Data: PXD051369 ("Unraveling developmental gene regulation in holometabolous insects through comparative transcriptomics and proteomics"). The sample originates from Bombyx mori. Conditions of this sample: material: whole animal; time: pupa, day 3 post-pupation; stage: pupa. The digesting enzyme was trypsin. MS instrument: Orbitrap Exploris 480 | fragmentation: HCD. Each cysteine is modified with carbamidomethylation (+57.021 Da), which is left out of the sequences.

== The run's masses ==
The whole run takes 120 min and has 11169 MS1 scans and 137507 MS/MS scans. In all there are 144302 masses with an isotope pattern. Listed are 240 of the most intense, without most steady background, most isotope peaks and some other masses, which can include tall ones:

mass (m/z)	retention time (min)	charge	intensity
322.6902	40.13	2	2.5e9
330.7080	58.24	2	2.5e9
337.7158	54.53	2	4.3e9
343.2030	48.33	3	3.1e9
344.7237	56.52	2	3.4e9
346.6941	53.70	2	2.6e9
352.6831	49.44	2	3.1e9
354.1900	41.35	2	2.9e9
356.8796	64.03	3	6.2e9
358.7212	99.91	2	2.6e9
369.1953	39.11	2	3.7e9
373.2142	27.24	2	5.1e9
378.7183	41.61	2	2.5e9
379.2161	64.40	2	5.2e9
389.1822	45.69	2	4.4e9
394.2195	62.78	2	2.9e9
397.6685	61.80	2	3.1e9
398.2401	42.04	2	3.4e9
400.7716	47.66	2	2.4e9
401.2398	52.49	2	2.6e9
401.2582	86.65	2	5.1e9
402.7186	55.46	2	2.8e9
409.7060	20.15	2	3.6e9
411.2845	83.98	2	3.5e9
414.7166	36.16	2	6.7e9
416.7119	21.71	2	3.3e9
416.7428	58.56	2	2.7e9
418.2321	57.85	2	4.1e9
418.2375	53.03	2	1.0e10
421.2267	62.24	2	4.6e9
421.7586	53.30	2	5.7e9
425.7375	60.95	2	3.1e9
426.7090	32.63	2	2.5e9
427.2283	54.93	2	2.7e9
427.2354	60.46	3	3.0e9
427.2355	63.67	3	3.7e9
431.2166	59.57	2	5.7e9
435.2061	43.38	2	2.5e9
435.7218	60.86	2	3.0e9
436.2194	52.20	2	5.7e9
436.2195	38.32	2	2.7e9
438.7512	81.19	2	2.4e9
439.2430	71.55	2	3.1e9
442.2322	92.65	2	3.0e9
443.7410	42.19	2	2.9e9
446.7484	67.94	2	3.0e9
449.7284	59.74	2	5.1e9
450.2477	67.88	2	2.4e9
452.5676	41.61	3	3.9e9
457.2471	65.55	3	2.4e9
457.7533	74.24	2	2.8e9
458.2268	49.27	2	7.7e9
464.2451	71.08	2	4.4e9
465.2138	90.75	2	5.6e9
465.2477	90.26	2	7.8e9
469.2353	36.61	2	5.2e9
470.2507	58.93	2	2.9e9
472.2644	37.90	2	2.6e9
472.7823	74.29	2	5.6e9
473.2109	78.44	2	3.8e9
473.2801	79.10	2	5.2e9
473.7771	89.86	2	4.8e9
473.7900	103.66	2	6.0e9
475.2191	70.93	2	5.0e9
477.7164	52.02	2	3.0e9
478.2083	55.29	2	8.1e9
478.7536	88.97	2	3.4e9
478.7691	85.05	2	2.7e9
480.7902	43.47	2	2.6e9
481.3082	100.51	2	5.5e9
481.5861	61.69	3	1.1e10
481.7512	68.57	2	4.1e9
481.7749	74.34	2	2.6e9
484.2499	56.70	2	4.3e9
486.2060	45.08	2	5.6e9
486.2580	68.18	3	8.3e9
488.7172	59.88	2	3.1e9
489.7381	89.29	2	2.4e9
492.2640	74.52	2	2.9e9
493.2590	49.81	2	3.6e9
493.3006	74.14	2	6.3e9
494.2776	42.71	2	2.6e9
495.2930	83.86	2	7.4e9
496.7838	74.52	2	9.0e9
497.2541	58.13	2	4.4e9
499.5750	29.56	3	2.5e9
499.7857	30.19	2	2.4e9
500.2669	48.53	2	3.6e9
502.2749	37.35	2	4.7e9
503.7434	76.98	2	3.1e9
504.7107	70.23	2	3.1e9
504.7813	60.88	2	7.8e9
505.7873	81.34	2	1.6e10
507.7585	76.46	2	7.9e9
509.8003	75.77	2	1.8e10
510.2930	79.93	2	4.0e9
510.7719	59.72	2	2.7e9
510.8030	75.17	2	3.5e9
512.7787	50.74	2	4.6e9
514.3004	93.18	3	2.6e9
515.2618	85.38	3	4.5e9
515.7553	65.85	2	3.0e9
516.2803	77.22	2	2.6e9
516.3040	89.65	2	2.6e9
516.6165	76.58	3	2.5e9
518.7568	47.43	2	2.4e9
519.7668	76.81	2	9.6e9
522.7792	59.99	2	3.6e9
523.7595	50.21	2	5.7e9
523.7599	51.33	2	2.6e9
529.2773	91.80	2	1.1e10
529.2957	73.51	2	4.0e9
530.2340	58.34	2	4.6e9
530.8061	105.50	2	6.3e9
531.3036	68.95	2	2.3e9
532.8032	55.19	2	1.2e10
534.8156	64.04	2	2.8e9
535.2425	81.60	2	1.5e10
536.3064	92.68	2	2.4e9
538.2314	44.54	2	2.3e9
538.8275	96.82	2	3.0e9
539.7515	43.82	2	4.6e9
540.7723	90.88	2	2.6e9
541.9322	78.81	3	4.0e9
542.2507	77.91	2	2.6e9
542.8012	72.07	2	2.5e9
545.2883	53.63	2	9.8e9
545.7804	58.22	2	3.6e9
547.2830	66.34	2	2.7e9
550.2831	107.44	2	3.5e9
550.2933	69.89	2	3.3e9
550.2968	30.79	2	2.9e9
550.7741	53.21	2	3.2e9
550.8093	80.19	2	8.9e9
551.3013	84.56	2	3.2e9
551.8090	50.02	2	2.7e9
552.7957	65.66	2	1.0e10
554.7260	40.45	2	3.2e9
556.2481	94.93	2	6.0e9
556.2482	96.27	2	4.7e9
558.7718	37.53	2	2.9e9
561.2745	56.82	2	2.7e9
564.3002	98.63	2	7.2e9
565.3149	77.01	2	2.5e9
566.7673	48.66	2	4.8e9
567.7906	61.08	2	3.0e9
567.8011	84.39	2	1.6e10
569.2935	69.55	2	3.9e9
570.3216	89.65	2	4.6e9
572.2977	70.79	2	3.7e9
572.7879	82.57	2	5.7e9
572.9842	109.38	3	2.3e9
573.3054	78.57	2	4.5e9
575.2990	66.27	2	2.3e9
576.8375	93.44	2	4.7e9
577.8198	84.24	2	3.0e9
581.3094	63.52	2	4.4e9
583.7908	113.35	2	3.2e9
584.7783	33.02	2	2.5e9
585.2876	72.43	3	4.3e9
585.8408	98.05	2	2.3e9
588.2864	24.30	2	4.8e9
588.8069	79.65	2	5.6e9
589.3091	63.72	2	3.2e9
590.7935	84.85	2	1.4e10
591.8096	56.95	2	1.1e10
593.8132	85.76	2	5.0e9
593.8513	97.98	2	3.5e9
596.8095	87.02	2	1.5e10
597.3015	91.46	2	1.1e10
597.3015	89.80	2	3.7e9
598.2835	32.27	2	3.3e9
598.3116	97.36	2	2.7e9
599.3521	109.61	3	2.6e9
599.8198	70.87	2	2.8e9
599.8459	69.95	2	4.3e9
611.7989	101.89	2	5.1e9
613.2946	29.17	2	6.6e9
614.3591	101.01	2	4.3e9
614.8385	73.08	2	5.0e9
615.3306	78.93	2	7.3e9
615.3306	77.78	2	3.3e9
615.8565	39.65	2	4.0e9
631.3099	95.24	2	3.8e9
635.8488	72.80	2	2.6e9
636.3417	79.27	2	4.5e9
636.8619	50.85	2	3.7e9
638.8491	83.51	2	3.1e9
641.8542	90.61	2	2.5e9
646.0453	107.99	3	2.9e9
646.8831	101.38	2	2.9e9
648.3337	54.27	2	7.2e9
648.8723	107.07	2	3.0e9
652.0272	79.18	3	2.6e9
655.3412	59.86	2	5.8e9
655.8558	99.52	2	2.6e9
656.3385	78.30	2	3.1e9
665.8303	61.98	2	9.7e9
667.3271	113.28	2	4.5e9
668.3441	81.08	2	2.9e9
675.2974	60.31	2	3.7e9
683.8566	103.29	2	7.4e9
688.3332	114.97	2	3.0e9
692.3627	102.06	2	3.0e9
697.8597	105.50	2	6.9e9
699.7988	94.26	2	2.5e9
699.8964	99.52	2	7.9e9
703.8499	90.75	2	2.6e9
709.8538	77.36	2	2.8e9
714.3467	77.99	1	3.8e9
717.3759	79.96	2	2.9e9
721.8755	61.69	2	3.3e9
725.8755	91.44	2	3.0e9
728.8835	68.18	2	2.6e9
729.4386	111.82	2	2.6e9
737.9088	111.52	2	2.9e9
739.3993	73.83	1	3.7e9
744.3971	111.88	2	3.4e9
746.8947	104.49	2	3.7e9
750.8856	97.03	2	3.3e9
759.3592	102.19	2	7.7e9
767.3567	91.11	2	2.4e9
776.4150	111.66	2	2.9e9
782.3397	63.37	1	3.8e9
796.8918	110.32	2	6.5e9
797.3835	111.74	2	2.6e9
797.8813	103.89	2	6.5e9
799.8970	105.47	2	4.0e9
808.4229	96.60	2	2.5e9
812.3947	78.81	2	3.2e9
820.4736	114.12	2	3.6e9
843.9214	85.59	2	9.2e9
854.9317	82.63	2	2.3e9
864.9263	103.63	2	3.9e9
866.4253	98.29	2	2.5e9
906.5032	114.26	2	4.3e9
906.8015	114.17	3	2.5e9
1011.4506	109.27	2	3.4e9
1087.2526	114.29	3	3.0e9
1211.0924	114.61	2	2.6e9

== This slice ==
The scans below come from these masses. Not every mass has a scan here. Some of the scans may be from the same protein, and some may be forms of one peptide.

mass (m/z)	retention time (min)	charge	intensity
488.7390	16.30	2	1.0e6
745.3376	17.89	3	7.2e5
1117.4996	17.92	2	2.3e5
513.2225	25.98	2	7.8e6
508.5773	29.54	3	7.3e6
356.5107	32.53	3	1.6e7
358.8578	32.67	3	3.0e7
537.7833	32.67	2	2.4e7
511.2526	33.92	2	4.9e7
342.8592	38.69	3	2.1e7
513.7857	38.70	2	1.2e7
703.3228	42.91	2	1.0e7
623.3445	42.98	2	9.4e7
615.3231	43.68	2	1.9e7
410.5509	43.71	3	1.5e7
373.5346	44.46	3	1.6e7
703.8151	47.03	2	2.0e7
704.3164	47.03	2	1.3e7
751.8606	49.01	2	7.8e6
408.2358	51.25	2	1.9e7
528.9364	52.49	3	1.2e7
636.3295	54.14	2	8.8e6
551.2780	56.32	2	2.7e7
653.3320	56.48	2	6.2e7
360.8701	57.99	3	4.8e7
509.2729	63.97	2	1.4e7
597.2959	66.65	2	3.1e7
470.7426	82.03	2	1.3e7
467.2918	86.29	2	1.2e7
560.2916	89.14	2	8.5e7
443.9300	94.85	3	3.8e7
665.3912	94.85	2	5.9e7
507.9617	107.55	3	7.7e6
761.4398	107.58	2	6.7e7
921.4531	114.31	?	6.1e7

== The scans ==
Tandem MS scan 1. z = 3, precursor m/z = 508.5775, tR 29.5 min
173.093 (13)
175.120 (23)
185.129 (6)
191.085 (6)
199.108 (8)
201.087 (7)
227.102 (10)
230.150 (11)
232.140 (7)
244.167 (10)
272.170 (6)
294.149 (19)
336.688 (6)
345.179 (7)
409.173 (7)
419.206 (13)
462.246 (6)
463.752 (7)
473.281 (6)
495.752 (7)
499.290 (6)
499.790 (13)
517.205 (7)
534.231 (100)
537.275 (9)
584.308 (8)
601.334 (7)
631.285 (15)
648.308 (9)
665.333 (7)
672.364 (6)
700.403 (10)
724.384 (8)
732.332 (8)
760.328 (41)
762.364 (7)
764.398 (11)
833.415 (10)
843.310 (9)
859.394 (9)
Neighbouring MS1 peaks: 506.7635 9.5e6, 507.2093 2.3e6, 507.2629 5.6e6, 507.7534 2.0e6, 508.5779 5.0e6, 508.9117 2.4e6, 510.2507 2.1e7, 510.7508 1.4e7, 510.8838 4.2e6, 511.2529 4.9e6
Ions assigned: 199.108 is int. PE-CO, 227.102 is int. PE, 230.150 is y_2-CH4SO+, 294.149 is y_2+, 345.179 is y_3-CH4SO+, 409.173 is y_3+, 419.206 is b_3+, 463.752 is y_8-CH4SO++, 495.752 is y_8++, 517.205 is b_4-NH3+, 534.231 is b_4+, 537.275 is y_4+, 601.334 is y_5-CH4SO+, 631.285 is b_5+, 648.308 is y_5-NH3+, 665.333 is y_5+, 700.403 is y_6-CH4SO+, 732.332 is a_6+, 760.328 is b_6+, 762.364 is p++, 764.398 is y_6+, 859.394 is b_7+
Peptide: RFDDPEVQKDM[+15.9949]K
Conf.: 99%
From: Heat shock protein 70-5 (101742213, I6XKQ0)

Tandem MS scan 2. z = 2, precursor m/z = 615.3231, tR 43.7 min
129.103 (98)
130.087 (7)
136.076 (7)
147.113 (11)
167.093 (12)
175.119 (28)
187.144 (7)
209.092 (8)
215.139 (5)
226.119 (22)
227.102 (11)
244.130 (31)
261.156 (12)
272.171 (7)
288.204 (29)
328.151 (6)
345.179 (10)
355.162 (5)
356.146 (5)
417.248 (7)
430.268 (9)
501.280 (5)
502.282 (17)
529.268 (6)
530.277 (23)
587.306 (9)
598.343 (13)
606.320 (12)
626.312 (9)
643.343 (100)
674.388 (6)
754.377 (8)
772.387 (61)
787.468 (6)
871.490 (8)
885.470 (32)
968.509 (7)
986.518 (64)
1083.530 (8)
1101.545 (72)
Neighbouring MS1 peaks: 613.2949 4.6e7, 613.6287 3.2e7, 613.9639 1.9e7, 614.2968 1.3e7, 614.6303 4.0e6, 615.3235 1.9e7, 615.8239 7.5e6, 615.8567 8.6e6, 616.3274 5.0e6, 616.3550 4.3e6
Ions assigned: 175.119 is y_1+, 187.144 is int. TI-CO, 215.139 is int. TI, 226.119 is b_2-H2O+, 227.102 is b_2-NH3+, 244.130 is b_2+, 288.204 is y_2+, 328.151 is b_3-NH3+, 345.179 is b_3+, 356.146 is int. EPE, 417.248 is y_3+, 529.268 is y_4-NH3+, 587.306 is b_5+, 606.320 is p-H2O++, 626.312 is y_5-NH3+, 643.343 is y_5+, 754.377 is y_6-H2O+, 772.387 is y_6+, 885.470 is y_7+, 968.509 is y_8-H2O+, 986.518 is y_8+, 1083.530 is y_9-H2O+, 1101.545 is y_9+
Peptide: KDTIEPEELR
Conf.: 99%
From: Heat shock protein 70-5 (101742213, I6XKQ0)

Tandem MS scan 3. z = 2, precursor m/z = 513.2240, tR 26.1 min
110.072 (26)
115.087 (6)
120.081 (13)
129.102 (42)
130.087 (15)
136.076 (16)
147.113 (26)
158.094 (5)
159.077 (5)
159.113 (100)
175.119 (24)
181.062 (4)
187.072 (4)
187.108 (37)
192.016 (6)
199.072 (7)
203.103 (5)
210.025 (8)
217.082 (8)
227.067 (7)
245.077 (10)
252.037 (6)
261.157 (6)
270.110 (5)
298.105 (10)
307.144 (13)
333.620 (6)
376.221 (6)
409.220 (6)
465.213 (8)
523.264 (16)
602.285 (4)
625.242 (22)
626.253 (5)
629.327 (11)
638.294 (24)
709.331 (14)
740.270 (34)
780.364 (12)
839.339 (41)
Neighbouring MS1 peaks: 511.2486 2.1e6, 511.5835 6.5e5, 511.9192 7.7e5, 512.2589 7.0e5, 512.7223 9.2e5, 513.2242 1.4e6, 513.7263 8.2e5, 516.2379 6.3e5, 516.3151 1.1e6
Ions assigned: 129.102 is y_1-H2O+, 130.087 is y_1-NH3+, 147.113 is y_1+, 159.077 is int. GT, 159.113 is a_2+, 187.108 is b_2+, 307.144 is y_2+, 465.213 is y_4+, 625.242 is y_5+, 740.270 is y_6+, 839.339 is y_7+
Peptide: SVVDCGTCK
Conf.: 99%
From: TNFR-Cys domain-containing protein (A0A8R2C6Q8)

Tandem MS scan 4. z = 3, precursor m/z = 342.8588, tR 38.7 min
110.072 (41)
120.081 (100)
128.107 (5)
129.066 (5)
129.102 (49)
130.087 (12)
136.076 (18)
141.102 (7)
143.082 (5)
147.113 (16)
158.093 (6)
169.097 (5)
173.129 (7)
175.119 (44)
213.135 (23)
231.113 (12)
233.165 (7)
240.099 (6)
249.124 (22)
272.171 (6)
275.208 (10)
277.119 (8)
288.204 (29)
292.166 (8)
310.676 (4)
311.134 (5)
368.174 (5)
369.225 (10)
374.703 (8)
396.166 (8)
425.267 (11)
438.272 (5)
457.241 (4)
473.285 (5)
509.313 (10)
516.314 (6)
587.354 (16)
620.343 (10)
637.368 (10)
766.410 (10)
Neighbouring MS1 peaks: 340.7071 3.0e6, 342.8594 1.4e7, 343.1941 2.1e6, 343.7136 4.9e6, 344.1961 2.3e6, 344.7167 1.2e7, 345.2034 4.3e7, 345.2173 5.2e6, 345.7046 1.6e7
Ions assigned: 120.081 is F immonium, 129.102 is y_1-H2O+, 130.087 is y_1-NH3+, 136.076 is Y immonium, 147.113 is y_1+, 233.165 is a_2+, 275.208 is y_2+, 310.676 is y_5-NH3++, 374.703 is y_6-H2O++, 438.272 is y_3+, 457.241 is y_7++, 509.313 is y_4+, 620.343 is y_5-NH3+, 637.368 is y_5+, 766.410 is y_6+
Peptide: LFEQAYKK
Conf.: 99%
From: Heat shock protein 70-5 (101742213, I6XKQ0)

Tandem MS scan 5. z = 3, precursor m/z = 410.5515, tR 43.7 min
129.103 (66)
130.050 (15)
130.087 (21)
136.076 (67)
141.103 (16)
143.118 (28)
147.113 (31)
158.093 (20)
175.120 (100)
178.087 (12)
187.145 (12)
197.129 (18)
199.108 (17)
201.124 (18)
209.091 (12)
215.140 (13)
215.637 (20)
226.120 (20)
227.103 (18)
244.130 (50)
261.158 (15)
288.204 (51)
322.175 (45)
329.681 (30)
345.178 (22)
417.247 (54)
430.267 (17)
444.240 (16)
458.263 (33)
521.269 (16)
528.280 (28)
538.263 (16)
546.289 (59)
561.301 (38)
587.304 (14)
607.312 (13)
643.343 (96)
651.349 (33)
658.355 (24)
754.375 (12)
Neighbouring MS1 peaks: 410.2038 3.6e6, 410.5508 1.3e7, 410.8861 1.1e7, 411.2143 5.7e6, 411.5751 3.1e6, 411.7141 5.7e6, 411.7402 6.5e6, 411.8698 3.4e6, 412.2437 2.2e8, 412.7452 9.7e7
The same neutral mass as scan 2, in a different charge state and at about the same time. Shared peaks include that scan's b_2+, b_3+, b_5+, y_1+, y_2+, y_3+ and y_5+.
Ions assigned: 158.093 is y_1-NH3+, 175.120 is y_1+, 187.145 is int. TI-CO, 197.129 is int. TI-H2O, 215.140 is int. TI, 226.120 is b_2-H2O+, 227.103 is b_2-NH3+, 244.130 is b_2+, 288.204 is y_2+, 322.175 is y_5++, 345.178 is b_3+, 417.247 is y_3+, 430.267 is a_4+, 458.263 is b_4+, 528.280 is y_4-H2O+, 546.289 is y_4+, 587.304 is b_5+, 643.343 is y_5+, 754.375 is y_6-H2O+
Peptide: KDTIEPEELR
Conf.: 99%
From: Heat shock protein 70-5 (101742213, I6XKQ0)

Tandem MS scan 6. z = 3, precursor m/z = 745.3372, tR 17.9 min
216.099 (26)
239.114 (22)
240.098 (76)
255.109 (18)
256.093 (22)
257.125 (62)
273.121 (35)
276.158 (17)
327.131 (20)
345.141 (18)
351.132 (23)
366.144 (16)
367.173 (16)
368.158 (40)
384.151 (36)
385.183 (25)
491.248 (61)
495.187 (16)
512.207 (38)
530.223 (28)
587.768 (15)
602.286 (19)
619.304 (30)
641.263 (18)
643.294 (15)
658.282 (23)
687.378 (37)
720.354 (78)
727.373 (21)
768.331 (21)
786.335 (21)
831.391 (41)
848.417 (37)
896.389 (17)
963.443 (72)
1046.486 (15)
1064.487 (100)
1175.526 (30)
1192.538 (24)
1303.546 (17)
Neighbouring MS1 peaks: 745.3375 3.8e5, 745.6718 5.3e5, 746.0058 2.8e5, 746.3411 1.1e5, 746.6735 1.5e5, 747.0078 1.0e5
Ions assigned: 216.099 is int. SQ, 255.109 is int. GSQ-H2O, 256.093 is b_3-H2O+, 257.125 is int. QQ, 273.121 is int. GSQ, 276.158 is y_2+, 327.131 is int. QTD-H2O, 345.141 is int. QTD, 384.151 is b_4-H2O+, 385.183 is int. QQQ, 491.248 is y_4+, 512.207 is b_5-H2O+, 530.223 is b_5+, 587.768 is y_10-H2O++, 602.286 is y_5-NH3+, 619.304 is y_5+, 641.263 is b_6-NH3+, 658.282 is b_6+, 720.354 is y_6+, 768.331 is b_7-H2O+, 786.335 is b_7+, 831.391 is y_7-NH3+, 848.417 is y_7+, 896.389 is b_8-H2O+, 963.443 is y_8+, 1046.486 is y_9-H2O+, 1064.487 is y_9+, 1175.526 is y_10-NH3+, 1192.538 is y_10+
Peptide: EGSQQQQQQQTDQTQSQEK
Conf.: 99%
From: Heat shock protein 70-5 (101742213, I6XKQ0)

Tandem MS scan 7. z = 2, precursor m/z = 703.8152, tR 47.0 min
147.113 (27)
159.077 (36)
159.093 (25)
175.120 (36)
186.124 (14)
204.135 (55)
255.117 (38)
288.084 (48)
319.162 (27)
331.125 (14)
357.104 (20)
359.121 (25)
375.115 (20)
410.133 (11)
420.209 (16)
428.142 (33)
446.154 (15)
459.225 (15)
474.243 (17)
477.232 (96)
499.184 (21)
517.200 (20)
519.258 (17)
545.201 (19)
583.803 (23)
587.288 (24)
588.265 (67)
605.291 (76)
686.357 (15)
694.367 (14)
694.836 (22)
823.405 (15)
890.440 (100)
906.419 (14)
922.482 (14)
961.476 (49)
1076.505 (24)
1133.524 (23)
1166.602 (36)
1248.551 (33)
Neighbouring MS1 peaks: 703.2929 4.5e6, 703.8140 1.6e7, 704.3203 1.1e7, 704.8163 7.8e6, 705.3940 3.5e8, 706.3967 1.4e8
Ions assigned: 147.113 is y_1+, 159.077 is b_2+, 159.093 is W immonium, 186.124 is y_2-H2O+, 204.135 is y_2+, 288.084 is int. N[+0.9840]GD, 319.162 is y_3+, 331.125 is b_4+, 359.121 is int. N[+0.9840]GDA, 375.115 is int. SN[+0.9840]GD, 420.209 is y_4+, 428.142 is b_5-H2O+, 446.154 is b_5+, 459.225 is y_5-H2O+, 477.232 is y_5+, 499.184 is b_6-H2O+, 588.265 is y_6-NH3+, 605.291 is y_6+, 890.440 is y_8+, 961.476 is y_9+, 1076.505 is y_10+, 1133.524 is y_11+, 1248.551 is y_12+
Peptide: ASN[+0.9840]GDAWVQGTDGK
Conf.: 99%
From: Heat shock protein 70-5 (101742213, I6XKQ0)

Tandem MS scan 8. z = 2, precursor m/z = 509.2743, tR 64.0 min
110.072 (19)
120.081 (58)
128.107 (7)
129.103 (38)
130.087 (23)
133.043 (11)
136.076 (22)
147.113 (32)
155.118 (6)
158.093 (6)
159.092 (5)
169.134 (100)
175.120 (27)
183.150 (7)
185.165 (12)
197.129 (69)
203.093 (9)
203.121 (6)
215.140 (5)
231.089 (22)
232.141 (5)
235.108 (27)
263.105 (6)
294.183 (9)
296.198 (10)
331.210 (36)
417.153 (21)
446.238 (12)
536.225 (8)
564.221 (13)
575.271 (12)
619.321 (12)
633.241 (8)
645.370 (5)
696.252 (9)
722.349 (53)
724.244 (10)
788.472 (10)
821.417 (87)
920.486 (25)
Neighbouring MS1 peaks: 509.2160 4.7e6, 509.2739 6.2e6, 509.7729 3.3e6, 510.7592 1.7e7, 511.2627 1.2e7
Ions assigned: 120.081 is F immonium, 158.093 is y_1-NH3+, 169.134 is a_2+, 175.120 is y_1+, 197.129 is b_2+, 232.141 is y_2+, 296.198 is b_3+, 331.210 is y_3+, 446.238 is y_4+, 722.349 is y_6+, 821.417 is y_7+, 920.486 is y_8+
Peptide: PVVFEDVGR
Conf.: 99%
From: Mitochondrial-processing peptidase subunit alpha (A0A8R1WLH5)

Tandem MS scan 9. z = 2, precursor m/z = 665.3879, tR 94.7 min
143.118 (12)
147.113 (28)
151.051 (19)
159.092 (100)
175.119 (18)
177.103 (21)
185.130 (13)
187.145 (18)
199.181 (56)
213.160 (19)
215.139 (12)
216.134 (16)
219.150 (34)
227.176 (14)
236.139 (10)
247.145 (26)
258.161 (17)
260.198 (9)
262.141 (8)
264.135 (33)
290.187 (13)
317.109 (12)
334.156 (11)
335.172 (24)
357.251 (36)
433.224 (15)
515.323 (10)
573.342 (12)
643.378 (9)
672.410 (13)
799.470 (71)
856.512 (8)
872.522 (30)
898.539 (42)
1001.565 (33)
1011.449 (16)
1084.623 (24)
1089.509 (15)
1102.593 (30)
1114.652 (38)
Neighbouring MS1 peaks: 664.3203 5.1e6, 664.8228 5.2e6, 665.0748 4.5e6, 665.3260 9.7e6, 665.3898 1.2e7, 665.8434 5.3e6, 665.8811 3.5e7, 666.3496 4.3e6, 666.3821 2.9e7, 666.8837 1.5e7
Ions assigned: 175.119 is y_1+, 216.134 is b_2+, 573.342 is y_5+, 672.410 is y_6+, 872.522 is y_8+, 1001.565 is y_9+, 1114.652 is y_10+
Peptide: SKLESLVGDLIR
Conf.: 90%
From: Heat shock protein 70-5 (101742213, I6XKQ0)
Probable co-eluting peptide: VFWVGVQSAPIK [z=2] - 147.113 is y_1+, 247.145 is b_2+, 260.198 is y_2+, 357.251 is y_3+, 433.224 is b_3+, 515.323 is y_5+, 643.378 is y_6+, 799.470 is y_8+, 898.539 is y_9+, 1084.623 is y_10+

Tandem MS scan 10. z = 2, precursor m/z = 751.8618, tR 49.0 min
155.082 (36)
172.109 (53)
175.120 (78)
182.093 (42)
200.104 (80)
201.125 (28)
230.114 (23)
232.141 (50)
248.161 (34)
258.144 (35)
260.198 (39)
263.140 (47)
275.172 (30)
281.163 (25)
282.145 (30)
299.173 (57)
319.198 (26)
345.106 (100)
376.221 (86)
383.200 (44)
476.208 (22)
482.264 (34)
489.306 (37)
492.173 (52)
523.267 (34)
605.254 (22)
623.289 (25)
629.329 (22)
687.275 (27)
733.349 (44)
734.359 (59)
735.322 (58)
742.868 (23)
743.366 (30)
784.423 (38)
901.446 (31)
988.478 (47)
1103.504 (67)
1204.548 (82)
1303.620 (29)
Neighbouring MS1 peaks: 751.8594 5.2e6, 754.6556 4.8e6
Ions assigned: 172.109 is a_2+, 182.093 is b_2-H2O+, 200.104 is b_2+, 248.161 is y_2+, 281.163 is b_3-H2O+, 282.145 is b_3-NH3+, 299.173 is b_3+, 319.198 is y_3+, 482.264 is y_4+, 629.329 is y_5+, 901.446 is y_8+, 988.478 is y_9+, 1103.504 is y_10+, 1204.548 is y_11+, 1303.620 is y_12+
Peptide: QAVTN[+0.9840]SGNTFYATK
Conf.: 99%
From: Heat shock protein 70-5 (101742213, I6XKQ0)

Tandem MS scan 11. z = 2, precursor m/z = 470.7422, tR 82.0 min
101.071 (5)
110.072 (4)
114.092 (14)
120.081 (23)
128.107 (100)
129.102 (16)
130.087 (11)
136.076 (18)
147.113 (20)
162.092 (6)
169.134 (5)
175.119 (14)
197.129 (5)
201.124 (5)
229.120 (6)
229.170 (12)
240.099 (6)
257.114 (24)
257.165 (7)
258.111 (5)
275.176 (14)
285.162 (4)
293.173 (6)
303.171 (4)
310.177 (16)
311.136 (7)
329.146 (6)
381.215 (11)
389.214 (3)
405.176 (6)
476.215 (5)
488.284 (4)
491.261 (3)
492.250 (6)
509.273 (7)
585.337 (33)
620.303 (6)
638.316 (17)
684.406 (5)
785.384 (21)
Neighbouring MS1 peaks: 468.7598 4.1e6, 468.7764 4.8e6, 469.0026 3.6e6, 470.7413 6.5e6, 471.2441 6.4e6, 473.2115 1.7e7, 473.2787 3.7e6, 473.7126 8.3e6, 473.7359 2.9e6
Ions assigned: 101.071 is Q immonium, 120.081 is F immonium, 128.107 is a_1+, 129.102 is y_1-H2O+, 130.087 is y_1-NH3+, 136.076 is Y immonium, 147.113 is y_1+, 240.099 is int. EQ-H2O, 258.111 is int. EQ, 275.176 is a_2+, 285.162 is b_2-H2O+, 303.171 is b_2+, 310.177 is y_2+, 311.136 is int. EQA-H2O, 329.146 is int. EQA, 381.215 is y_3+, 405.176 is int. FEQ, 476.215 is int. FEQA, 491.261 is y_4-H2O+, 492.250 is y_4-NH3+, 509.273 is y_4+, 620.303 is y_5-H2O+, 638.316 is y_5+, 785.384 is y_6+
Peptide: [+42.0106]-LFEQAYK
Conf.: 85%
Lower-ranked matches: other (confidence 15%)
From: Heat shock protein 70-5 (101742213, I6XKQ0)

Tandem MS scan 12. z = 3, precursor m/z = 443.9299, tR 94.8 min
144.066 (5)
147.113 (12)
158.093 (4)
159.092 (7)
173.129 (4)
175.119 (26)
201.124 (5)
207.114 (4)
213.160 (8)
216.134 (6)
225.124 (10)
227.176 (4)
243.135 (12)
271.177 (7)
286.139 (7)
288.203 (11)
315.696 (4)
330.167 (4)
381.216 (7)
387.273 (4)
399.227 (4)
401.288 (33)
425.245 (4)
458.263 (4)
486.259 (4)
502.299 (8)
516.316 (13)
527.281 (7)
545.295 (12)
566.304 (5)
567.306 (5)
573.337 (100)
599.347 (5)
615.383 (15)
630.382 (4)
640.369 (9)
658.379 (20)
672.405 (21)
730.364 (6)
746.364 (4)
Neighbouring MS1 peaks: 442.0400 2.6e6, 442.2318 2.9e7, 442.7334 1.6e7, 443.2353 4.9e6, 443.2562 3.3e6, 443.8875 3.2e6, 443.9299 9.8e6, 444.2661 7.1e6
The same neutral mass as scan 9, in a different charge state and at about the same time. Shared peaks include scan 9's b_2+, y_1+, y_5+ and y_6+.
Ions assigned: 158.093 is y_1-NH3+, 173.129 is int. SL-CO, 175.119 is y_1+, 201.124 is int. SL, 213.160 is int. LV, 216.134 is b_2+, 225.124 is int. LE-H2O, 227.176 is int. LI, 243.135 is int. LE, 271.177 is y_2-NH3+, 286.139 is int. GDL, 288.203 is y_2+, 330.167 is int. LES, 399.227 is b_8-NH3++, 401.288 is y_3+, 458.263 is b_4+, 516.316 is y_4+, 527.281 is b_5-H2O+, 545.295 is b_5+, 573.337 is y_5+, 630.382 is a_6+, 640.369 is b_6-H2O+, 658.379 is b_6+, 672.405 is y_6+
Peptide: SKLESLVGDLIR
Conf.: 99%
From: Heat shock protein 70-5 (101742213, I6XKQ0)

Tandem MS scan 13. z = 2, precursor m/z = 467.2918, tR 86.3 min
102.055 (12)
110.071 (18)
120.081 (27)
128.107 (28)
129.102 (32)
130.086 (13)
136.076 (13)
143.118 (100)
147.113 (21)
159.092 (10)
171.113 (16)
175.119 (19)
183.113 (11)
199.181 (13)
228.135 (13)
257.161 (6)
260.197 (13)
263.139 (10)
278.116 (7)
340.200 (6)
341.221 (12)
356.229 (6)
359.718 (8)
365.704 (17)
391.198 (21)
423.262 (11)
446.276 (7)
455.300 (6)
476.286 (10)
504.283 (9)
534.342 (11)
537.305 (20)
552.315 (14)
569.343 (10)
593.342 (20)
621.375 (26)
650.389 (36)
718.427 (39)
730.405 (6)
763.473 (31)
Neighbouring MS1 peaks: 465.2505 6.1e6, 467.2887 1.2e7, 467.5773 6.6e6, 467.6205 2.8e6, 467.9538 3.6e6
Ions assigned: 129.102 is y_1-H2O+, 130.086 is y_1-NH3+, 136.076 is Y immonium, 143.118 is a_2+, 147.113 is y_1+, 171.113 is b_2+, 260.197 is y_2+, 341.221 is int. ILN, 391.198 is int. LNY, 423.262 is y_3+, 504.283 is int. ILNY, 537.305 is y_4+, 650.389 is y_5+, 763.473 is y_6+
Peptide: GIILNYLK
Conf.: 99%
From: Mitochondrial-processing peptidase subunit alpha (A0A8R1WLH5)
Probable co-eluting peptide: KQVVNIPSFIVR [z=3] - 175.119 is y_1+, 257.161 is b_2+, 356.229 is b_3+, 455.300 is b_4+, 534.342 is y_4+, 569.343 is b_5+, 621.375 is y_5+, 718.427 is y_6+

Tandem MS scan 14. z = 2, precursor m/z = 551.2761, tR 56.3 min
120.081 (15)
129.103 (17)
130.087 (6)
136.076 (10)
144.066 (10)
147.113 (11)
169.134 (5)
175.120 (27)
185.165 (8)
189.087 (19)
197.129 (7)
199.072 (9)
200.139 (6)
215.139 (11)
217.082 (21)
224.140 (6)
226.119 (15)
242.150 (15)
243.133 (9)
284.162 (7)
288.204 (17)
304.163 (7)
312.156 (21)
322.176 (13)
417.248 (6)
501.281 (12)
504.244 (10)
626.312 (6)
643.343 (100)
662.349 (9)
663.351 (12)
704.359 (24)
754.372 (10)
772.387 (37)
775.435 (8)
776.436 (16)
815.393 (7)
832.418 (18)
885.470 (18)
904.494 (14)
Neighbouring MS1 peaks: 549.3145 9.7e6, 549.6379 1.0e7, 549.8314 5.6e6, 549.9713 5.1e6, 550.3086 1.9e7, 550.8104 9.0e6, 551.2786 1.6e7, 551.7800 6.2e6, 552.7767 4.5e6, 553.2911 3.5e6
Against scan 2, this peptide measures about 128.09 Da lighter. The peaks in common include that scan's y_1+, y_2+, y_3+, y_5+, y_6+ and y_7+. Shifted by that mass: scan 2's b_3+ to 217.082 (b_2+ here).
Ions assigned: 175.120 is y_1+, 189.087 is a_2+, 197.129 is int. TI-H2O, 199.072 is b_2-H2O+, 215.139 is int. TI, 217.082 is b_2+, 243.133 is int. IE, 288.204 is y_2+, 312.156 is b_3-H2O+, 322.176 is y_5++, 417.248 is y_3+, 626.312 is y_5-NH3+, 643.343 is y_5+, 754.372 is y_6-H2O+, 772.387 is y_6+, 885.470 is y_7+
Peptide: DTIEPEELR
Conf.: 99%
From: Heat shock protein 70-5 (101742213, I6XKQ0)

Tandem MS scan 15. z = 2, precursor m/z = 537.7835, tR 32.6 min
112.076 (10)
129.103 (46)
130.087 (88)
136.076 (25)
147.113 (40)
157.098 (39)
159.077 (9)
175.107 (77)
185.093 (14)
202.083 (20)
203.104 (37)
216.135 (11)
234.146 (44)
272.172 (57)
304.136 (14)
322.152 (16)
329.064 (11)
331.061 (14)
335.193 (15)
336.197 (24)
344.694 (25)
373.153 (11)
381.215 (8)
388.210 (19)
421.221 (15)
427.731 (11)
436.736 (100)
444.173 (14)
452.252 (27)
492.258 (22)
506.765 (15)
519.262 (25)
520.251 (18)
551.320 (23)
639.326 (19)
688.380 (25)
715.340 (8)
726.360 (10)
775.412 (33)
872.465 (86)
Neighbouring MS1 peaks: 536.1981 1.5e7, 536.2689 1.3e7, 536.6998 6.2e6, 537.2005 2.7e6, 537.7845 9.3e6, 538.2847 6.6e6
Ions assigned: 129.103 is y_1-H2O+, 130.087 is y_1-NH3+, 147.113 is y_1+, 175.107 is a_2+, 185.093 is b_2-H2O+, 203.104 is b_2+, 216.135 is y_2-H2O+, 234.146 is y_2+, 322.152 is int. PSH, 344.694 is y_6++, 381.215 is y_3+, 388.210 is y_7++, 421.221 is int. PSHV, 427.731 is y_8-H2O++, 436.736 is y_8++, 452.252 is y_4+, 492.258 is int. PSHVA, 551.320 is y_5+, 639.326 is int. PSHVAF, 688.380 is y_6+, 775.412 is y_7+, 872.465 is y_8+
Peptide: TTPSHVAFSK
Conf.: 99%
From: Heat shock protein 70-5 (101742213, I6XKQ0)

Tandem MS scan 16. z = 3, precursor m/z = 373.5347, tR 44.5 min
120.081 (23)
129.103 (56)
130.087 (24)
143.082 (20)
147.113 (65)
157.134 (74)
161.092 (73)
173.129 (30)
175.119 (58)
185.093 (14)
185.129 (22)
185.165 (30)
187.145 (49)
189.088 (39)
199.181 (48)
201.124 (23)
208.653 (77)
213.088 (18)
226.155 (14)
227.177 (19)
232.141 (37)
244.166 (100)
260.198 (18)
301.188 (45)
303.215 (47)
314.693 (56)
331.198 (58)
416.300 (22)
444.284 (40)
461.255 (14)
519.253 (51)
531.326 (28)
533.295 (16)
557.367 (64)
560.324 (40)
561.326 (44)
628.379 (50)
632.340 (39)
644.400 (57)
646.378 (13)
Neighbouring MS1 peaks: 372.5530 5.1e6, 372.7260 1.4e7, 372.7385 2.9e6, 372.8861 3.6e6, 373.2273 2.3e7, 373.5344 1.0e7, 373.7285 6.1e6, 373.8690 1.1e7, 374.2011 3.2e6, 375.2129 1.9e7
Ions assigned: 175.119 is y_1+, 208.653 is y_3++, 213.088 is b_2-CH4SO+, 303.215 is y_2+, 314.693 is y_5++, 416.300 is y_3+, 531.326 is y_4+, 628.379 is y_5+
Peptide: M[+15.9949]ETIPDIKR
Conf.: 85%
Lower-ranked matches: other (confidence 15%)
From: Major facilitator superfamily (MFS) profile domain-containing protein (100329156, A0A8R2C6I6)

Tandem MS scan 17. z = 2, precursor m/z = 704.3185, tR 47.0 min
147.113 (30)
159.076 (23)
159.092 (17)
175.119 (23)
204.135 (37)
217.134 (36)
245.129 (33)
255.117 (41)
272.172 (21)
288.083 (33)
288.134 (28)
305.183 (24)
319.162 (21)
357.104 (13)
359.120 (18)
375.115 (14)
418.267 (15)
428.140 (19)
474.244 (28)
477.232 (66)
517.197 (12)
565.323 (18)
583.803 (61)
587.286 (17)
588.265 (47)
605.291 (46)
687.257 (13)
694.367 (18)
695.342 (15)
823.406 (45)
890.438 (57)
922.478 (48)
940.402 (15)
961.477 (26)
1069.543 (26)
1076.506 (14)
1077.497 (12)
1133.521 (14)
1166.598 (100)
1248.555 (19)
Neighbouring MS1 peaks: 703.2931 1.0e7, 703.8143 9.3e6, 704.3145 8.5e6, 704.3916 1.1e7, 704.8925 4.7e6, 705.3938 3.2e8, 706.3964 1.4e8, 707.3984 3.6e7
Ions assigned: 147.113 is y_1+, 159.076 is b_2+, 159.092 is W immonium, 204.135 is y_2+, 288.083 is int. N[+0.9840]GD, 319.162 is y_3+, 359.120 is int. N[+0.9840]GDA, 375.115 is int. SN[+0.9840]GD, 428.140 is b_5-H2O+, 477.232 is y_5+, 588.265 is y_6-NH3+, 605.291 is y_6+, 890.438 is y_8+, 961.477 is y_9+, 1076.506 is y_10+, 1133.521 is y_11+, 1248.555 is y_12+
Peptide: ASN[+0.9840]GDAWVQGTDGK picked at isotope +1
Conf.: 90%
From: Heat shock protein 70-5 (101742213, I6XKQ0)

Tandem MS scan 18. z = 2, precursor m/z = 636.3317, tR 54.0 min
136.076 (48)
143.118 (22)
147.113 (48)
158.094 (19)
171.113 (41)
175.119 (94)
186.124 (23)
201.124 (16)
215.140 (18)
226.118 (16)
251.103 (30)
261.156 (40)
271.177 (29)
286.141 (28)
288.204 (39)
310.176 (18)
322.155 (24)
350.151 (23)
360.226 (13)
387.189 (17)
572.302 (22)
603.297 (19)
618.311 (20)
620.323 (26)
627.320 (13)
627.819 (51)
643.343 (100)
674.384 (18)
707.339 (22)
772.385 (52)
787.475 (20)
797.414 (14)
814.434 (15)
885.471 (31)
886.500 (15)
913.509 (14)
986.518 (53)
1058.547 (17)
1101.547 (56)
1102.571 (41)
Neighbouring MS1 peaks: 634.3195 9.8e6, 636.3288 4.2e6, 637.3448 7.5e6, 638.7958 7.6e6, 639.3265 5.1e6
Compared with scan 5, this peptide measures about 42.02 Da heavier. Recurring here: that scan's y_1+, y_2+ and y_5+. Shifted by that mass: scan 5's b_2+ to 286.141, b_3+ to 387.189.
Ions assigned: 143.118 is a_1+, 158.094 is y_1-NH3+, 171.113 is b_1+, 175.119 is y_1+, 215.140 is int. TI, 271.177 is y_2-NH3+, 286.141 is b_2+, 288.204 is y_2+, 387.189 is b_3+, 627.320 is p-H2O++, 627.819 is p-NH3++, 643.343 is y_5+, 772.385 is y_6+, 885.471 is y_7+, 986.518 is y_8+, 1101.547 is y_9+
Peptide: [+42.0106]-KDTIEPEELR
Conf.: 90%
From: Heat shock protein 70-5 (101742213, I6XKQ0)

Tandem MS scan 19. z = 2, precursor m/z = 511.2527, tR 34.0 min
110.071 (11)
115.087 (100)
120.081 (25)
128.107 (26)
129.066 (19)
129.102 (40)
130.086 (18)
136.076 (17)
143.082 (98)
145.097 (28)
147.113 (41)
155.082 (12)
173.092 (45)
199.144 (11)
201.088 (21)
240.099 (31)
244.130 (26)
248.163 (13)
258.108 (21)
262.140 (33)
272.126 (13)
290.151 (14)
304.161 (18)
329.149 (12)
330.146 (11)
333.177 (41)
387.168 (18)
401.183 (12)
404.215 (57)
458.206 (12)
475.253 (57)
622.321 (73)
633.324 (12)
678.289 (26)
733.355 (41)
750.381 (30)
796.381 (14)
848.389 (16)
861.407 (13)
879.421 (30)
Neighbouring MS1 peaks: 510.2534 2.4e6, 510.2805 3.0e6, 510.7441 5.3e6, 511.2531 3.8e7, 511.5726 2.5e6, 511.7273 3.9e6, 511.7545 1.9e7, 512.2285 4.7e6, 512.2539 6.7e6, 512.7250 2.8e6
Ions assigned: 115.087 is a_2+, 120.081 is F immonium, 129.102 is y_1-H2O+, 130.086 is y_1-NH3+, 143.082 is b_2+, 147.113 is y_1+, 173.092 is int. AE-CO, 201.088 is int. AE, 240.099 is int. EQ-H2O, 244.130 is a_3+, 258.108 is int. EQ, 262.140 is y_2+, 272.126 is b_3+, 290.151 is int. FAA, 329.149 is int. AEQ, 333.177 is y_3+, 404.215 is y_4+, 475.253 is y_5+, 622.321 is y_6+, 733.355 is y_7-NH3+, 750.381 is y_7+, 861.407 is y_8-H2O+, 879.421 is y_8+
Peptide: AAEQFAAADK
Conf.: 99%
From: Heat shock protein 70-5 (101742213, I6XKQ0)

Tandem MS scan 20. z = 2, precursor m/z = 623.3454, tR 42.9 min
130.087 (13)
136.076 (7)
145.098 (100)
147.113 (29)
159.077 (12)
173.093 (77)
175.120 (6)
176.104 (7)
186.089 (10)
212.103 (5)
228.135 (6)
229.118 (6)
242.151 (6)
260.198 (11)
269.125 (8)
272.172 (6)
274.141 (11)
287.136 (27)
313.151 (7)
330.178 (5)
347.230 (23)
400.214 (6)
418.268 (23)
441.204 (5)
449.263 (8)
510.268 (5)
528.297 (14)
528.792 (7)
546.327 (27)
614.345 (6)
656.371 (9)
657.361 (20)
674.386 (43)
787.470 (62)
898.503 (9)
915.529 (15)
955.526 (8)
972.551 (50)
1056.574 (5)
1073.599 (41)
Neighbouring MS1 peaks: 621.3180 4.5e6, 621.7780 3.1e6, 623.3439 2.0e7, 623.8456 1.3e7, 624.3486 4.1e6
Ions assigned: 130.087 is y_1-NH3+, 145.098 is a_2+, 147.113 is y_1+, 159.077 is int. TG, 173.093 is b_2+, 186.089 is int. GQ, 242.151 is int. QL, 260.198 is y_2+, 269.125 is int. TGQ-H2O, 274.141 is b_3+, 287.136 is int. TGQ, 313.151 is b_4-H2O+, 347.230 is y_3+, 418.268 is y_4+, 449.263 is y_8-H2O++, 528.297 is y_10-H2O++, 528.792 is y_10-NH3++, 546.327 is y_5+, 614.345 is p-H2O++, 656.371 is y_6-H2O+, 657.361 is y_6-NH3+, 674.386 is y_6+, 787.470 is y_7+, 898.503 is y_8-NH3+, 915.529 is y_8+, 955.526 is y_9-NH3+, 972.551 is y_9+, 1056.574 is y_10-NH3+, 1073.599 is y_10+
Peptide: TATGQLQQASLK
Conf.: 99%
From: Heat shock protein 70-5 (101742213, I6XKQ0)

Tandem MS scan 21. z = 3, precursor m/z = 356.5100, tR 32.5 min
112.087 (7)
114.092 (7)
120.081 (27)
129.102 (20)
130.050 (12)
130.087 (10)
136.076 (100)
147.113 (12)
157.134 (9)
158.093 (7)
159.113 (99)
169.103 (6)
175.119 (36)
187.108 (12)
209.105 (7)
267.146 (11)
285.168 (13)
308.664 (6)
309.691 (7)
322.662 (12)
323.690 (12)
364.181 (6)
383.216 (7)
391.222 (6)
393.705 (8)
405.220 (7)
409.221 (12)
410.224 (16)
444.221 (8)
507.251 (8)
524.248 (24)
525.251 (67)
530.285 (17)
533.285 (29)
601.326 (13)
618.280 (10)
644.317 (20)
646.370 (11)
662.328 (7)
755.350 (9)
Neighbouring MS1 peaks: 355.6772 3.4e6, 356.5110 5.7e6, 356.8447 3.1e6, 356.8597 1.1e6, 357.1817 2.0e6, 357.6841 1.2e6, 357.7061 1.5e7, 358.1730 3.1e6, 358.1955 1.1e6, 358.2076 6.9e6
Ions assigned: none
Peptide: none found

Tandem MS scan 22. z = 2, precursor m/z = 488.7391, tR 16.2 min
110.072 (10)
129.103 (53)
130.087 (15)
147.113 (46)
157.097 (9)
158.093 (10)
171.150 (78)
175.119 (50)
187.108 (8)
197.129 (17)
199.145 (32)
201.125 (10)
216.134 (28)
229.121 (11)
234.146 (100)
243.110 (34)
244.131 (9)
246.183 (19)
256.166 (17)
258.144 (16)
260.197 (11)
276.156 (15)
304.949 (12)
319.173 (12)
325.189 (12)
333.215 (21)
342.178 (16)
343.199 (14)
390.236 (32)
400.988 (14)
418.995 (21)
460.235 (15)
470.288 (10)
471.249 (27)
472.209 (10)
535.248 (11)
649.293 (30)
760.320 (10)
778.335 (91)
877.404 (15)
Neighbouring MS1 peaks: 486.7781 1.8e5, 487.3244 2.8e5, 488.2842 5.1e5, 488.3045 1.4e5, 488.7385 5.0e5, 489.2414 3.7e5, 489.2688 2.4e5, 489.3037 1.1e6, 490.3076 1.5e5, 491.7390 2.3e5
Ions assigned: 158.093 is y_1-NH3+, 171.150 is a_2+, 175.119 is y_1+, 199.145 is b_2+, 319.173 is y_3+, 535.248 is y_5+, 649.293 is y_6+, 760.320 is y_7-H2O+, 778.335 is y_7+, 877.404 is y_8+
Peptide: VVENSEGSR
Conf.: 99%
From: Heat shock protein 70-5 (101742213, I6XKQ0)

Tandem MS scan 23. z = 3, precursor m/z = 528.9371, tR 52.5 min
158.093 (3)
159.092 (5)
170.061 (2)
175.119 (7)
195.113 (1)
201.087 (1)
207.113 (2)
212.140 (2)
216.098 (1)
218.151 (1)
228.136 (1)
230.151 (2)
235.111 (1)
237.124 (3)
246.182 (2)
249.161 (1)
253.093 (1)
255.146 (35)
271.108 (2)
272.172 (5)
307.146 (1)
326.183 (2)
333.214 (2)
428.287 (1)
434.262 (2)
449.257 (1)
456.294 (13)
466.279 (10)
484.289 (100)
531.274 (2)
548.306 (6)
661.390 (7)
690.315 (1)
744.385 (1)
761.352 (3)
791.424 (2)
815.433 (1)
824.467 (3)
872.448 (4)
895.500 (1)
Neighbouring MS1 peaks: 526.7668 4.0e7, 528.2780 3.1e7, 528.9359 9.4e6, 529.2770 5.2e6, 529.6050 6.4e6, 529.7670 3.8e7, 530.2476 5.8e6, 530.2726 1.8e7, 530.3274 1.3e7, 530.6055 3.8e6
Ions assigned: 246.182 is y_2+, 333.214 is y_3+, 434.262 is y_4+, 531.274 is y_5-NH3+, 548.306 is y_5+, 661.390 is y_6+, 690.315 is b_6+, 761.352 is b_7+, 895.500 is y_8+
Peptide: MKETAEAYLNTSVK
Conf.: 90%
From: Heat shock protein 70-5 (101742213, I6XKQ0)

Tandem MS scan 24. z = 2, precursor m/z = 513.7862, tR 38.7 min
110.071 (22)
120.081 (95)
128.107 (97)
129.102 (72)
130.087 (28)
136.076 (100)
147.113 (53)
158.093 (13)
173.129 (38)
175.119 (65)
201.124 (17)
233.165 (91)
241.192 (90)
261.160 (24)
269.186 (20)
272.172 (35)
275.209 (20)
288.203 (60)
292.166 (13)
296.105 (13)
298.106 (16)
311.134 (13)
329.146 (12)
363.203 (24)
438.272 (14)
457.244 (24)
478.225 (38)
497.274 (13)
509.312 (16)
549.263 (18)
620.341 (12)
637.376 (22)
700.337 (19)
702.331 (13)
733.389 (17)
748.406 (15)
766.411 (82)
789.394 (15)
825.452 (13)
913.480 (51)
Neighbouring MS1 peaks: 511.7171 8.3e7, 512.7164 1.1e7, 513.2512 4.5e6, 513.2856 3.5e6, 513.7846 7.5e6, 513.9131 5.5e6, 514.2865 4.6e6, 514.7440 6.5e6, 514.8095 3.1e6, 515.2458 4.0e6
Same neutral mass as scan 4, in a different charge state and at about the same time. Recurring here: scan 4's y_1+, y_2+, y_3+, y_4+, y_6+ and y_7++.
Ions assigned: 120.081 is F immonium, 129.102 is y_1-H2O+, 130.087 is y_1-NH3+, 136.076 is Y immonium, 147.113 is y_1+, 233.165 is a_2+, 261.160 is b_2+, 275.209 is y_2+, 292.166 is int. YK, 311.134 is int. EQA-H2O, 329.146 is int. EQA, 363.203 is int. AYK, 438.272 is y_3+, 457.244 is y_7++, 509.312 is y_4+, 620.341 is y_5-NH3+, 748.406 is y_6-H2O+, 766.411 is y_6+, 913.480 is y_7+
Peptide: LFEQAYKK
Conf.: 99%
From: Heat shock protein 70-5 (101742213, I6XKQ0)

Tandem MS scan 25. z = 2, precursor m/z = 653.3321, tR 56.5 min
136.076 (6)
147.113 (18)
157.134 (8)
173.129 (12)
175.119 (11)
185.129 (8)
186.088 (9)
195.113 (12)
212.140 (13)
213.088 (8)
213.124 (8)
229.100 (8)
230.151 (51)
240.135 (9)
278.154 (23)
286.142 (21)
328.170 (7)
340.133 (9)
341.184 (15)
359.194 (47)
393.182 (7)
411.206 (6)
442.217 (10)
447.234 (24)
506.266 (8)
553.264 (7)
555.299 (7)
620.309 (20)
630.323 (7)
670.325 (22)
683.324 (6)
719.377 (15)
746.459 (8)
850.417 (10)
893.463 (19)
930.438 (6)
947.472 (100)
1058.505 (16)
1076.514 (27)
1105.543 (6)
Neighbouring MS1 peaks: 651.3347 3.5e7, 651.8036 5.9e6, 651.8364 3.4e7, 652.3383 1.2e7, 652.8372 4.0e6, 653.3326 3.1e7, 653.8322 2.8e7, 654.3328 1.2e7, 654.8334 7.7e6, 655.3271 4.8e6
Ions assigned: 173.129 is a_2+, 175.119 is y_1+, 447.234 is y_7++, 683.324 is y_5+, 893.463 is y_7+, 1105.543 is y_9+
Peptide: SLPDPLDQHQR
Conf.: 90%
From: Sinuous (101743364, A0A8R2QY57)

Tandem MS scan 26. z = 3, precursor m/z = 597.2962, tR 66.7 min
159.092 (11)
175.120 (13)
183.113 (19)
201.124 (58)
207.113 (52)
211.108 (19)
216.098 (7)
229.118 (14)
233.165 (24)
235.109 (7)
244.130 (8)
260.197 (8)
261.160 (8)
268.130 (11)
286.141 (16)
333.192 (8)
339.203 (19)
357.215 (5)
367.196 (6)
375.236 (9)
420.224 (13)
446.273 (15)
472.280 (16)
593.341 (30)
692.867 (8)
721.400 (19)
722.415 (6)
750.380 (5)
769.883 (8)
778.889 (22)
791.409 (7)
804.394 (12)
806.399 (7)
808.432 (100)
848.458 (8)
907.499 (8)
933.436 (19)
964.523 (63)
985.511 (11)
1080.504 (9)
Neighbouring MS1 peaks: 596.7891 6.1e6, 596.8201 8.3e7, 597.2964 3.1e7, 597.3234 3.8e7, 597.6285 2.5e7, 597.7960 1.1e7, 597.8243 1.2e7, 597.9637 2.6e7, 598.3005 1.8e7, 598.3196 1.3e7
Ions assigned: none
Peptide: unknown

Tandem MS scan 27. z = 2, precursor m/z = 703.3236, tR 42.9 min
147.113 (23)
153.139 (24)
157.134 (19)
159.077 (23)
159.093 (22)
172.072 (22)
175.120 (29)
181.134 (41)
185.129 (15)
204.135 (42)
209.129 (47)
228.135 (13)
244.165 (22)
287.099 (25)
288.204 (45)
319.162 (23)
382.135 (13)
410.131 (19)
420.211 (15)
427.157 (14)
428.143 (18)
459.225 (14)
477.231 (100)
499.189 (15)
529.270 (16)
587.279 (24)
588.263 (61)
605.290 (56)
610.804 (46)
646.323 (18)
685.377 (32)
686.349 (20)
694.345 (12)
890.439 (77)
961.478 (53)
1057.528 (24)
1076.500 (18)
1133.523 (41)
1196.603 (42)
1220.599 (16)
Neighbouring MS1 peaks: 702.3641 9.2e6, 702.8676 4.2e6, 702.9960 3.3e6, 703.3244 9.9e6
Against scan 7, the neutral mass is about 0.98 Da lighter. Recurring here: scan 7's y_3+, y_4+, y_5+, y_6+, y_8+, y_9+, y_10+ and y_11+.
Ions assigned: 147.113 is y_1+, 159.077 is b_2+, 159.093 is W immonium, 172.072 is int. NG, 204.135 is y_2+, 228.135 is int. VQ, 287.099 is int. NGD, 319.162 is y_3+, 420.211 is y_4+, 427.157 is b_5-H2O+, 428.143 is b_5-NH3+, 459.225 is y_5-H2O+, 477.231 is y_5+, 587.279 is y_6-H2O+, 588.263 is y_6-NH3+, 605.290 is y_6+, 686.349 is y_7-H2O+, 890.439 is y_8+, 961.478 is y_9+, 1076.500 is y_10+, 1133.523 is y_11+
Peptide: ASNGDAWVQGTDGK
Conf.: 99%
From: Heat shock protein 70-5 (101742213, I6XKQ0)

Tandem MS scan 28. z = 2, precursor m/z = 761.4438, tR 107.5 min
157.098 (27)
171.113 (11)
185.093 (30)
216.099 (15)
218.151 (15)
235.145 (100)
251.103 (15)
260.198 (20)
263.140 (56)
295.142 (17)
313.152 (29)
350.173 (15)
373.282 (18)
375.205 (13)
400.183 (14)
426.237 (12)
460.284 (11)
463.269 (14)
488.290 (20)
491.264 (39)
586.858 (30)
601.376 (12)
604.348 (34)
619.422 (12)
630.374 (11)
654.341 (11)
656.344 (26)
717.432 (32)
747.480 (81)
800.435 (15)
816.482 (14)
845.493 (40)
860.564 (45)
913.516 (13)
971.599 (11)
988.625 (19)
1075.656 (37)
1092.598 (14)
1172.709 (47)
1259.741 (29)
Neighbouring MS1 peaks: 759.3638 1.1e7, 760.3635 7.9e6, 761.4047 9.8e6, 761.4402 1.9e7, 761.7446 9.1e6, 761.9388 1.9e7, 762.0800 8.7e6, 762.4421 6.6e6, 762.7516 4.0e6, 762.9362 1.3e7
Ions assigned: 157.098 is int. SP-CO, 171.113 is int. IG, 185.093 is int. SP, 216.099 is int. SQ, 235.145 is a_2+, 251.103 is int. YS, 260.198 is y_2+, 263.140 is b_2+, 295.142 is int. PSQ-H2O, 313.152 is int. PSQ, 350.173 is b_3+, 373.282 is y_3+, 375.205 is int. GAFV, 400.183 is int. SPSQ, 426.237 is int. PSQI, 586.858 is y_11++, 619.422 is y_5+, 630.374 is y_12++, 747.480 is y_7+, 860.564 is y_8+, 971.599 is y_9-NH3+, 988.625 is y_9+, 1075.656 is y_10+, 1172.709 is y_11+, 1259.741 is y_12+
Peptide: VYSPSQIGAFVLIK
Conf.: 90%
From: Heat shock protein 70-5 (101742213, I6XKQ0)

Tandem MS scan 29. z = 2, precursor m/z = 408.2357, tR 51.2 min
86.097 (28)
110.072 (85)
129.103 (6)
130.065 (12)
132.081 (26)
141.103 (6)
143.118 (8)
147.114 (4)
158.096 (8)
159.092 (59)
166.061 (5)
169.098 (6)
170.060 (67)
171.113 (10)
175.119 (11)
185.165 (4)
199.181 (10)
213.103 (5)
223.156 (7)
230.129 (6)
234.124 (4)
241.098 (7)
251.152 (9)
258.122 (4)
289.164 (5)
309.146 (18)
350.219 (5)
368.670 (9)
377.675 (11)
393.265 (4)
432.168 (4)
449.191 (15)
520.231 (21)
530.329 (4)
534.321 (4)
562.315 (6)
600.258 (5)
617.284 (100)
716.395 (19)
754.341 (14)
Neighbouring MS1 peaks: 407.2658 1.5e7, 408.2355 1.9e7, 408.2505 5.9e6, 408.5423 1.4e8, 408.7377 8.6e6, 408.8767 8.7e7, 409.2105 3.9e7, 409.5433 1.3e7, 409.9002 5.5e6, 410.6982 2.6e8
Ions assigned: 86.097 is L/I immonium, 129.103 is a_2+, 175.119 is y_1+, 530.329 is y_4+, 716.395 is y_6+
Peptide: VGEIELR
Conf.: 55%
Lower-ranked matches: other (confidence 45%)
From: Mitochondrial-processing peptidase subunit alpha (A0A8R1WLH5), if the peptide is right
Probable co-eluting peptide: WAVLHPACGGR [z=3] - 258.122 is b_2+, 289.164 is y_3+, 449.191 is y_4+, 520.231 is y_5+, 617.284 is y_6+, 754.341 is y_7+

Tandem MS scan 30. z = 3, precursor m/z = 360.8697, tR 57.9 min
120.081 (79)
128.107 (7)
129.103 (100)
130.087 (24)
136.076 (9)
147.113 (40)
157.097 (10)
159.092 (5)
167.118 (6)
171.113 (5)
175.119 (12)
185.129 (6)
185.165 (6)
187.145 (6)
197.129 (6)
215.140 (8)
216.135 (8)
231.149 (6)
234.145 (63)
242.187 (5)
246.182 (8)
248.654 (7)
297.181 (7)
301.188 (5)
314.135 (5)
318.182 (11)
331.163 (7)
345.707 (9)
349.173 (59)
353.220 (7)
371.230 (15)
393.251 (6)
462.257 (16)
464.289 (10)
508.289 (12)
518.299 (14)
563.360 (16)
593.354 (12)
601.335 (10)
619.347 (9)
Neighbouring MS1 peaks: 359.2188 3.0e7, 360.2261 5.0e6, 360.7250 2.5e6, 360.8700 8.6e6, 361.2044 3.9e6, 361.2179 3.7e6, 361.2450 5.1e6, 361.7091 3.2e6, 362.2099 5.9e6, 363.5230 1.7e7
Ions assigned: 129.103 is y_1-H2O+, 130.087 is y_1-NH3+, 136.076 is Y immonium, 147.113 is y_1+, 216.135 is y_2-H2O+, 234.145 is y_2+, 331.163 is y_3-H2O+, 349.173 is y_3+, 462.257 is y_4+, 601.335 is y_5-NH3+
Peptide: QLGYRLDSK picked at isotope +1
Conf.: 80%
Lower-ranked matches: other (confidence 20%)

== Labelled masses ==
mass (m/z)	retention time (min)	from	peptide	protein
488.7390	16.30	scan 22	VVENSEGSR	Heat shock protein 70-5 (I6XKQ0)
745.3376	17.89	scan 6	EGSQQQQQQQTDQTQSQEK	Heat shock protein 70-5 (I6XKQ0)
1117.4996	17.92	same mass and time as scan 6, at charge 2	EGSQQQQQQQTDQTQSQEK	Heat shock protein 70-5 (I6XKQ0)
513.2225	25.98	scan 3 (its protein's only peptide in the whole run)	SVVDCGTCK	TNFR-Cys domain-containing protein (A0A8R2C6Q8) (rests on one peptide)
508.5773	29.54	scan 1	RFDDPEVQKDM[+15.9949]K	Heat shock protein 70-5 (I6XKQ0)
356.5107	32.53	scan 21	unassigned	-
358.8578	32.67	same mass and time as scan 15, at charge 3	TTPSHVAFSK	Heat shock protein 70-5 (I6XKQ0)
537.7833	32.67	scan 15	TTPSHVAFSK	Heat shock protein 70-5 (I6XKQ0)
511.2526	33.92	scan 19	AAEQFAAADK	Heat shock protein 70-5 (I6XKQ0)
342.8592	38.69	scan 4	LFEQAYKK	Heat shock protein 70-5 (I6XKQ0)
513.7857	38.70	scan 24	LFEQAYKK	Heat shock protein 70-5 (I6XKQ0)
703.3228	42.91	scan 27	ASNGDAWVQGTDGK	Heat shock protein 70-5 (I6XKQ0)
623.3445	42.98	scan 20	TATGQLQQASLK	Heat shock protein 70-5 (I6XKQ0)
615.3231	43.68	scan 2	KDTIEPEELR	Heat shock protein 70-5 (I6XKQ0)
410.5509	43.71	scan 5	KDTIEPEELR	Heat shock protein 70-5 (I6XKQ0)
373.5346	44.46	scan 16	M[+15.9949]ETIPDIKR	Major facilitator superfamily (MFS) profile domain-containing protein (A0A8R2C6I6)
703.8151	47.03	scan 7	ASN[+0.9840]GDAWVQGTDGK	Heat shock protein 70-5 (I6XKQ0)
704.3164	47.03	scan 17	ASN[+0.9840]GDAWVQGTDGK picked at isotope +1	Heat shock protein 70-5 (I6XKQ0)
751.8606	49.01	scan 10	QAVTN[+0.9840]SGNTFYATK	Heat shock protein 70-5 (I6XKQ0)
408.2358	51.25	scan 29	VGEIELR (uncertain)	Mitochondrial-processing peptidase subunit alpha (A0A8R1WLH5), if the peptide is right
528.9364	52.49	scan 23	MKETAEAYLNTSVK	Heat shock protein 70-5 (I6XKQ0)
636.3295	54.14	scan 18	[+42.0106]-KDTIEPEELR	Heat shock protein 70-5 (I6XKQ0)
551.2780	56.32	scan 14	DTIEPEELR	Heat shock protein 70-5 (I6XKQ0)
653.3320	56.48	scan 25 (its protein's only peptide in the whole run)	SLPDPLDQHQR	Sinuous (A0A8R2QY57) (rests on one peptide)
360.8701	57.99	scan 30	QLGYRLDSK picked at isotope +1 (uncertain)	-
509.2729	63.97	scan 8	PVVFEDVGR	Mitochondrial-processing peptidase subunit alpha (A0A8R1WLH5)
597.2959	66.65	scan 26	unassigned	-
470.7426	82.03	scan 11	[+42.0106]-LFEQAYK	Heat shock protein 70-5 (I6XKQ0)
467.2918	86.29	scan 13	GIILNYLK	Mitochondrial-processing peptidase subunit alpha (A0A8R1WLH5)
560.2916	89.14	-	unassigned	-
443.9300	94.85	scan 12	SKLESLVGDLIR	Heat shock protein 70-5 (I6XKQ0)
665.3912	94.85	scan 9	SKLESLVGDLIR	Heat shock protein 70-5 (I6XKQ0)
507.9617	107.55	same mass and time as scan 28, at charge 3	VYSPSQIGAFVLIK	Heat shock protein 70-5 (I6XKQ0)
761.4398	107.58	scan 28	VYSPSQIGAFVLIK	Heat shock protein 70-5 (I6XKQ0)
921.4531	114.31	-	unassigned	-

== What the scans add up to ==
- Scans 1, 2, 4, 5, 6, 7, 9, 10, 11, 12, 14, 15, 17, 18, 19, 20, 22, 23, 24, 27 and 28: 15 peptides of Heat shock protein 70-5 (101742213, I6XKQ0). These scans cover residues 83-101, 114-127, 133-144, 153-194, 356-367, 571-580, 632-661 and 667-685 of its 690 residues.
- Scans 8 and 13: 2 peptides of Mitochondrial-processing peptidase subunit alpha (A0A8R1WLH5). These scans cover residues 242-249 and 451-459 of its 537 residues. Scan 29 may belong here too.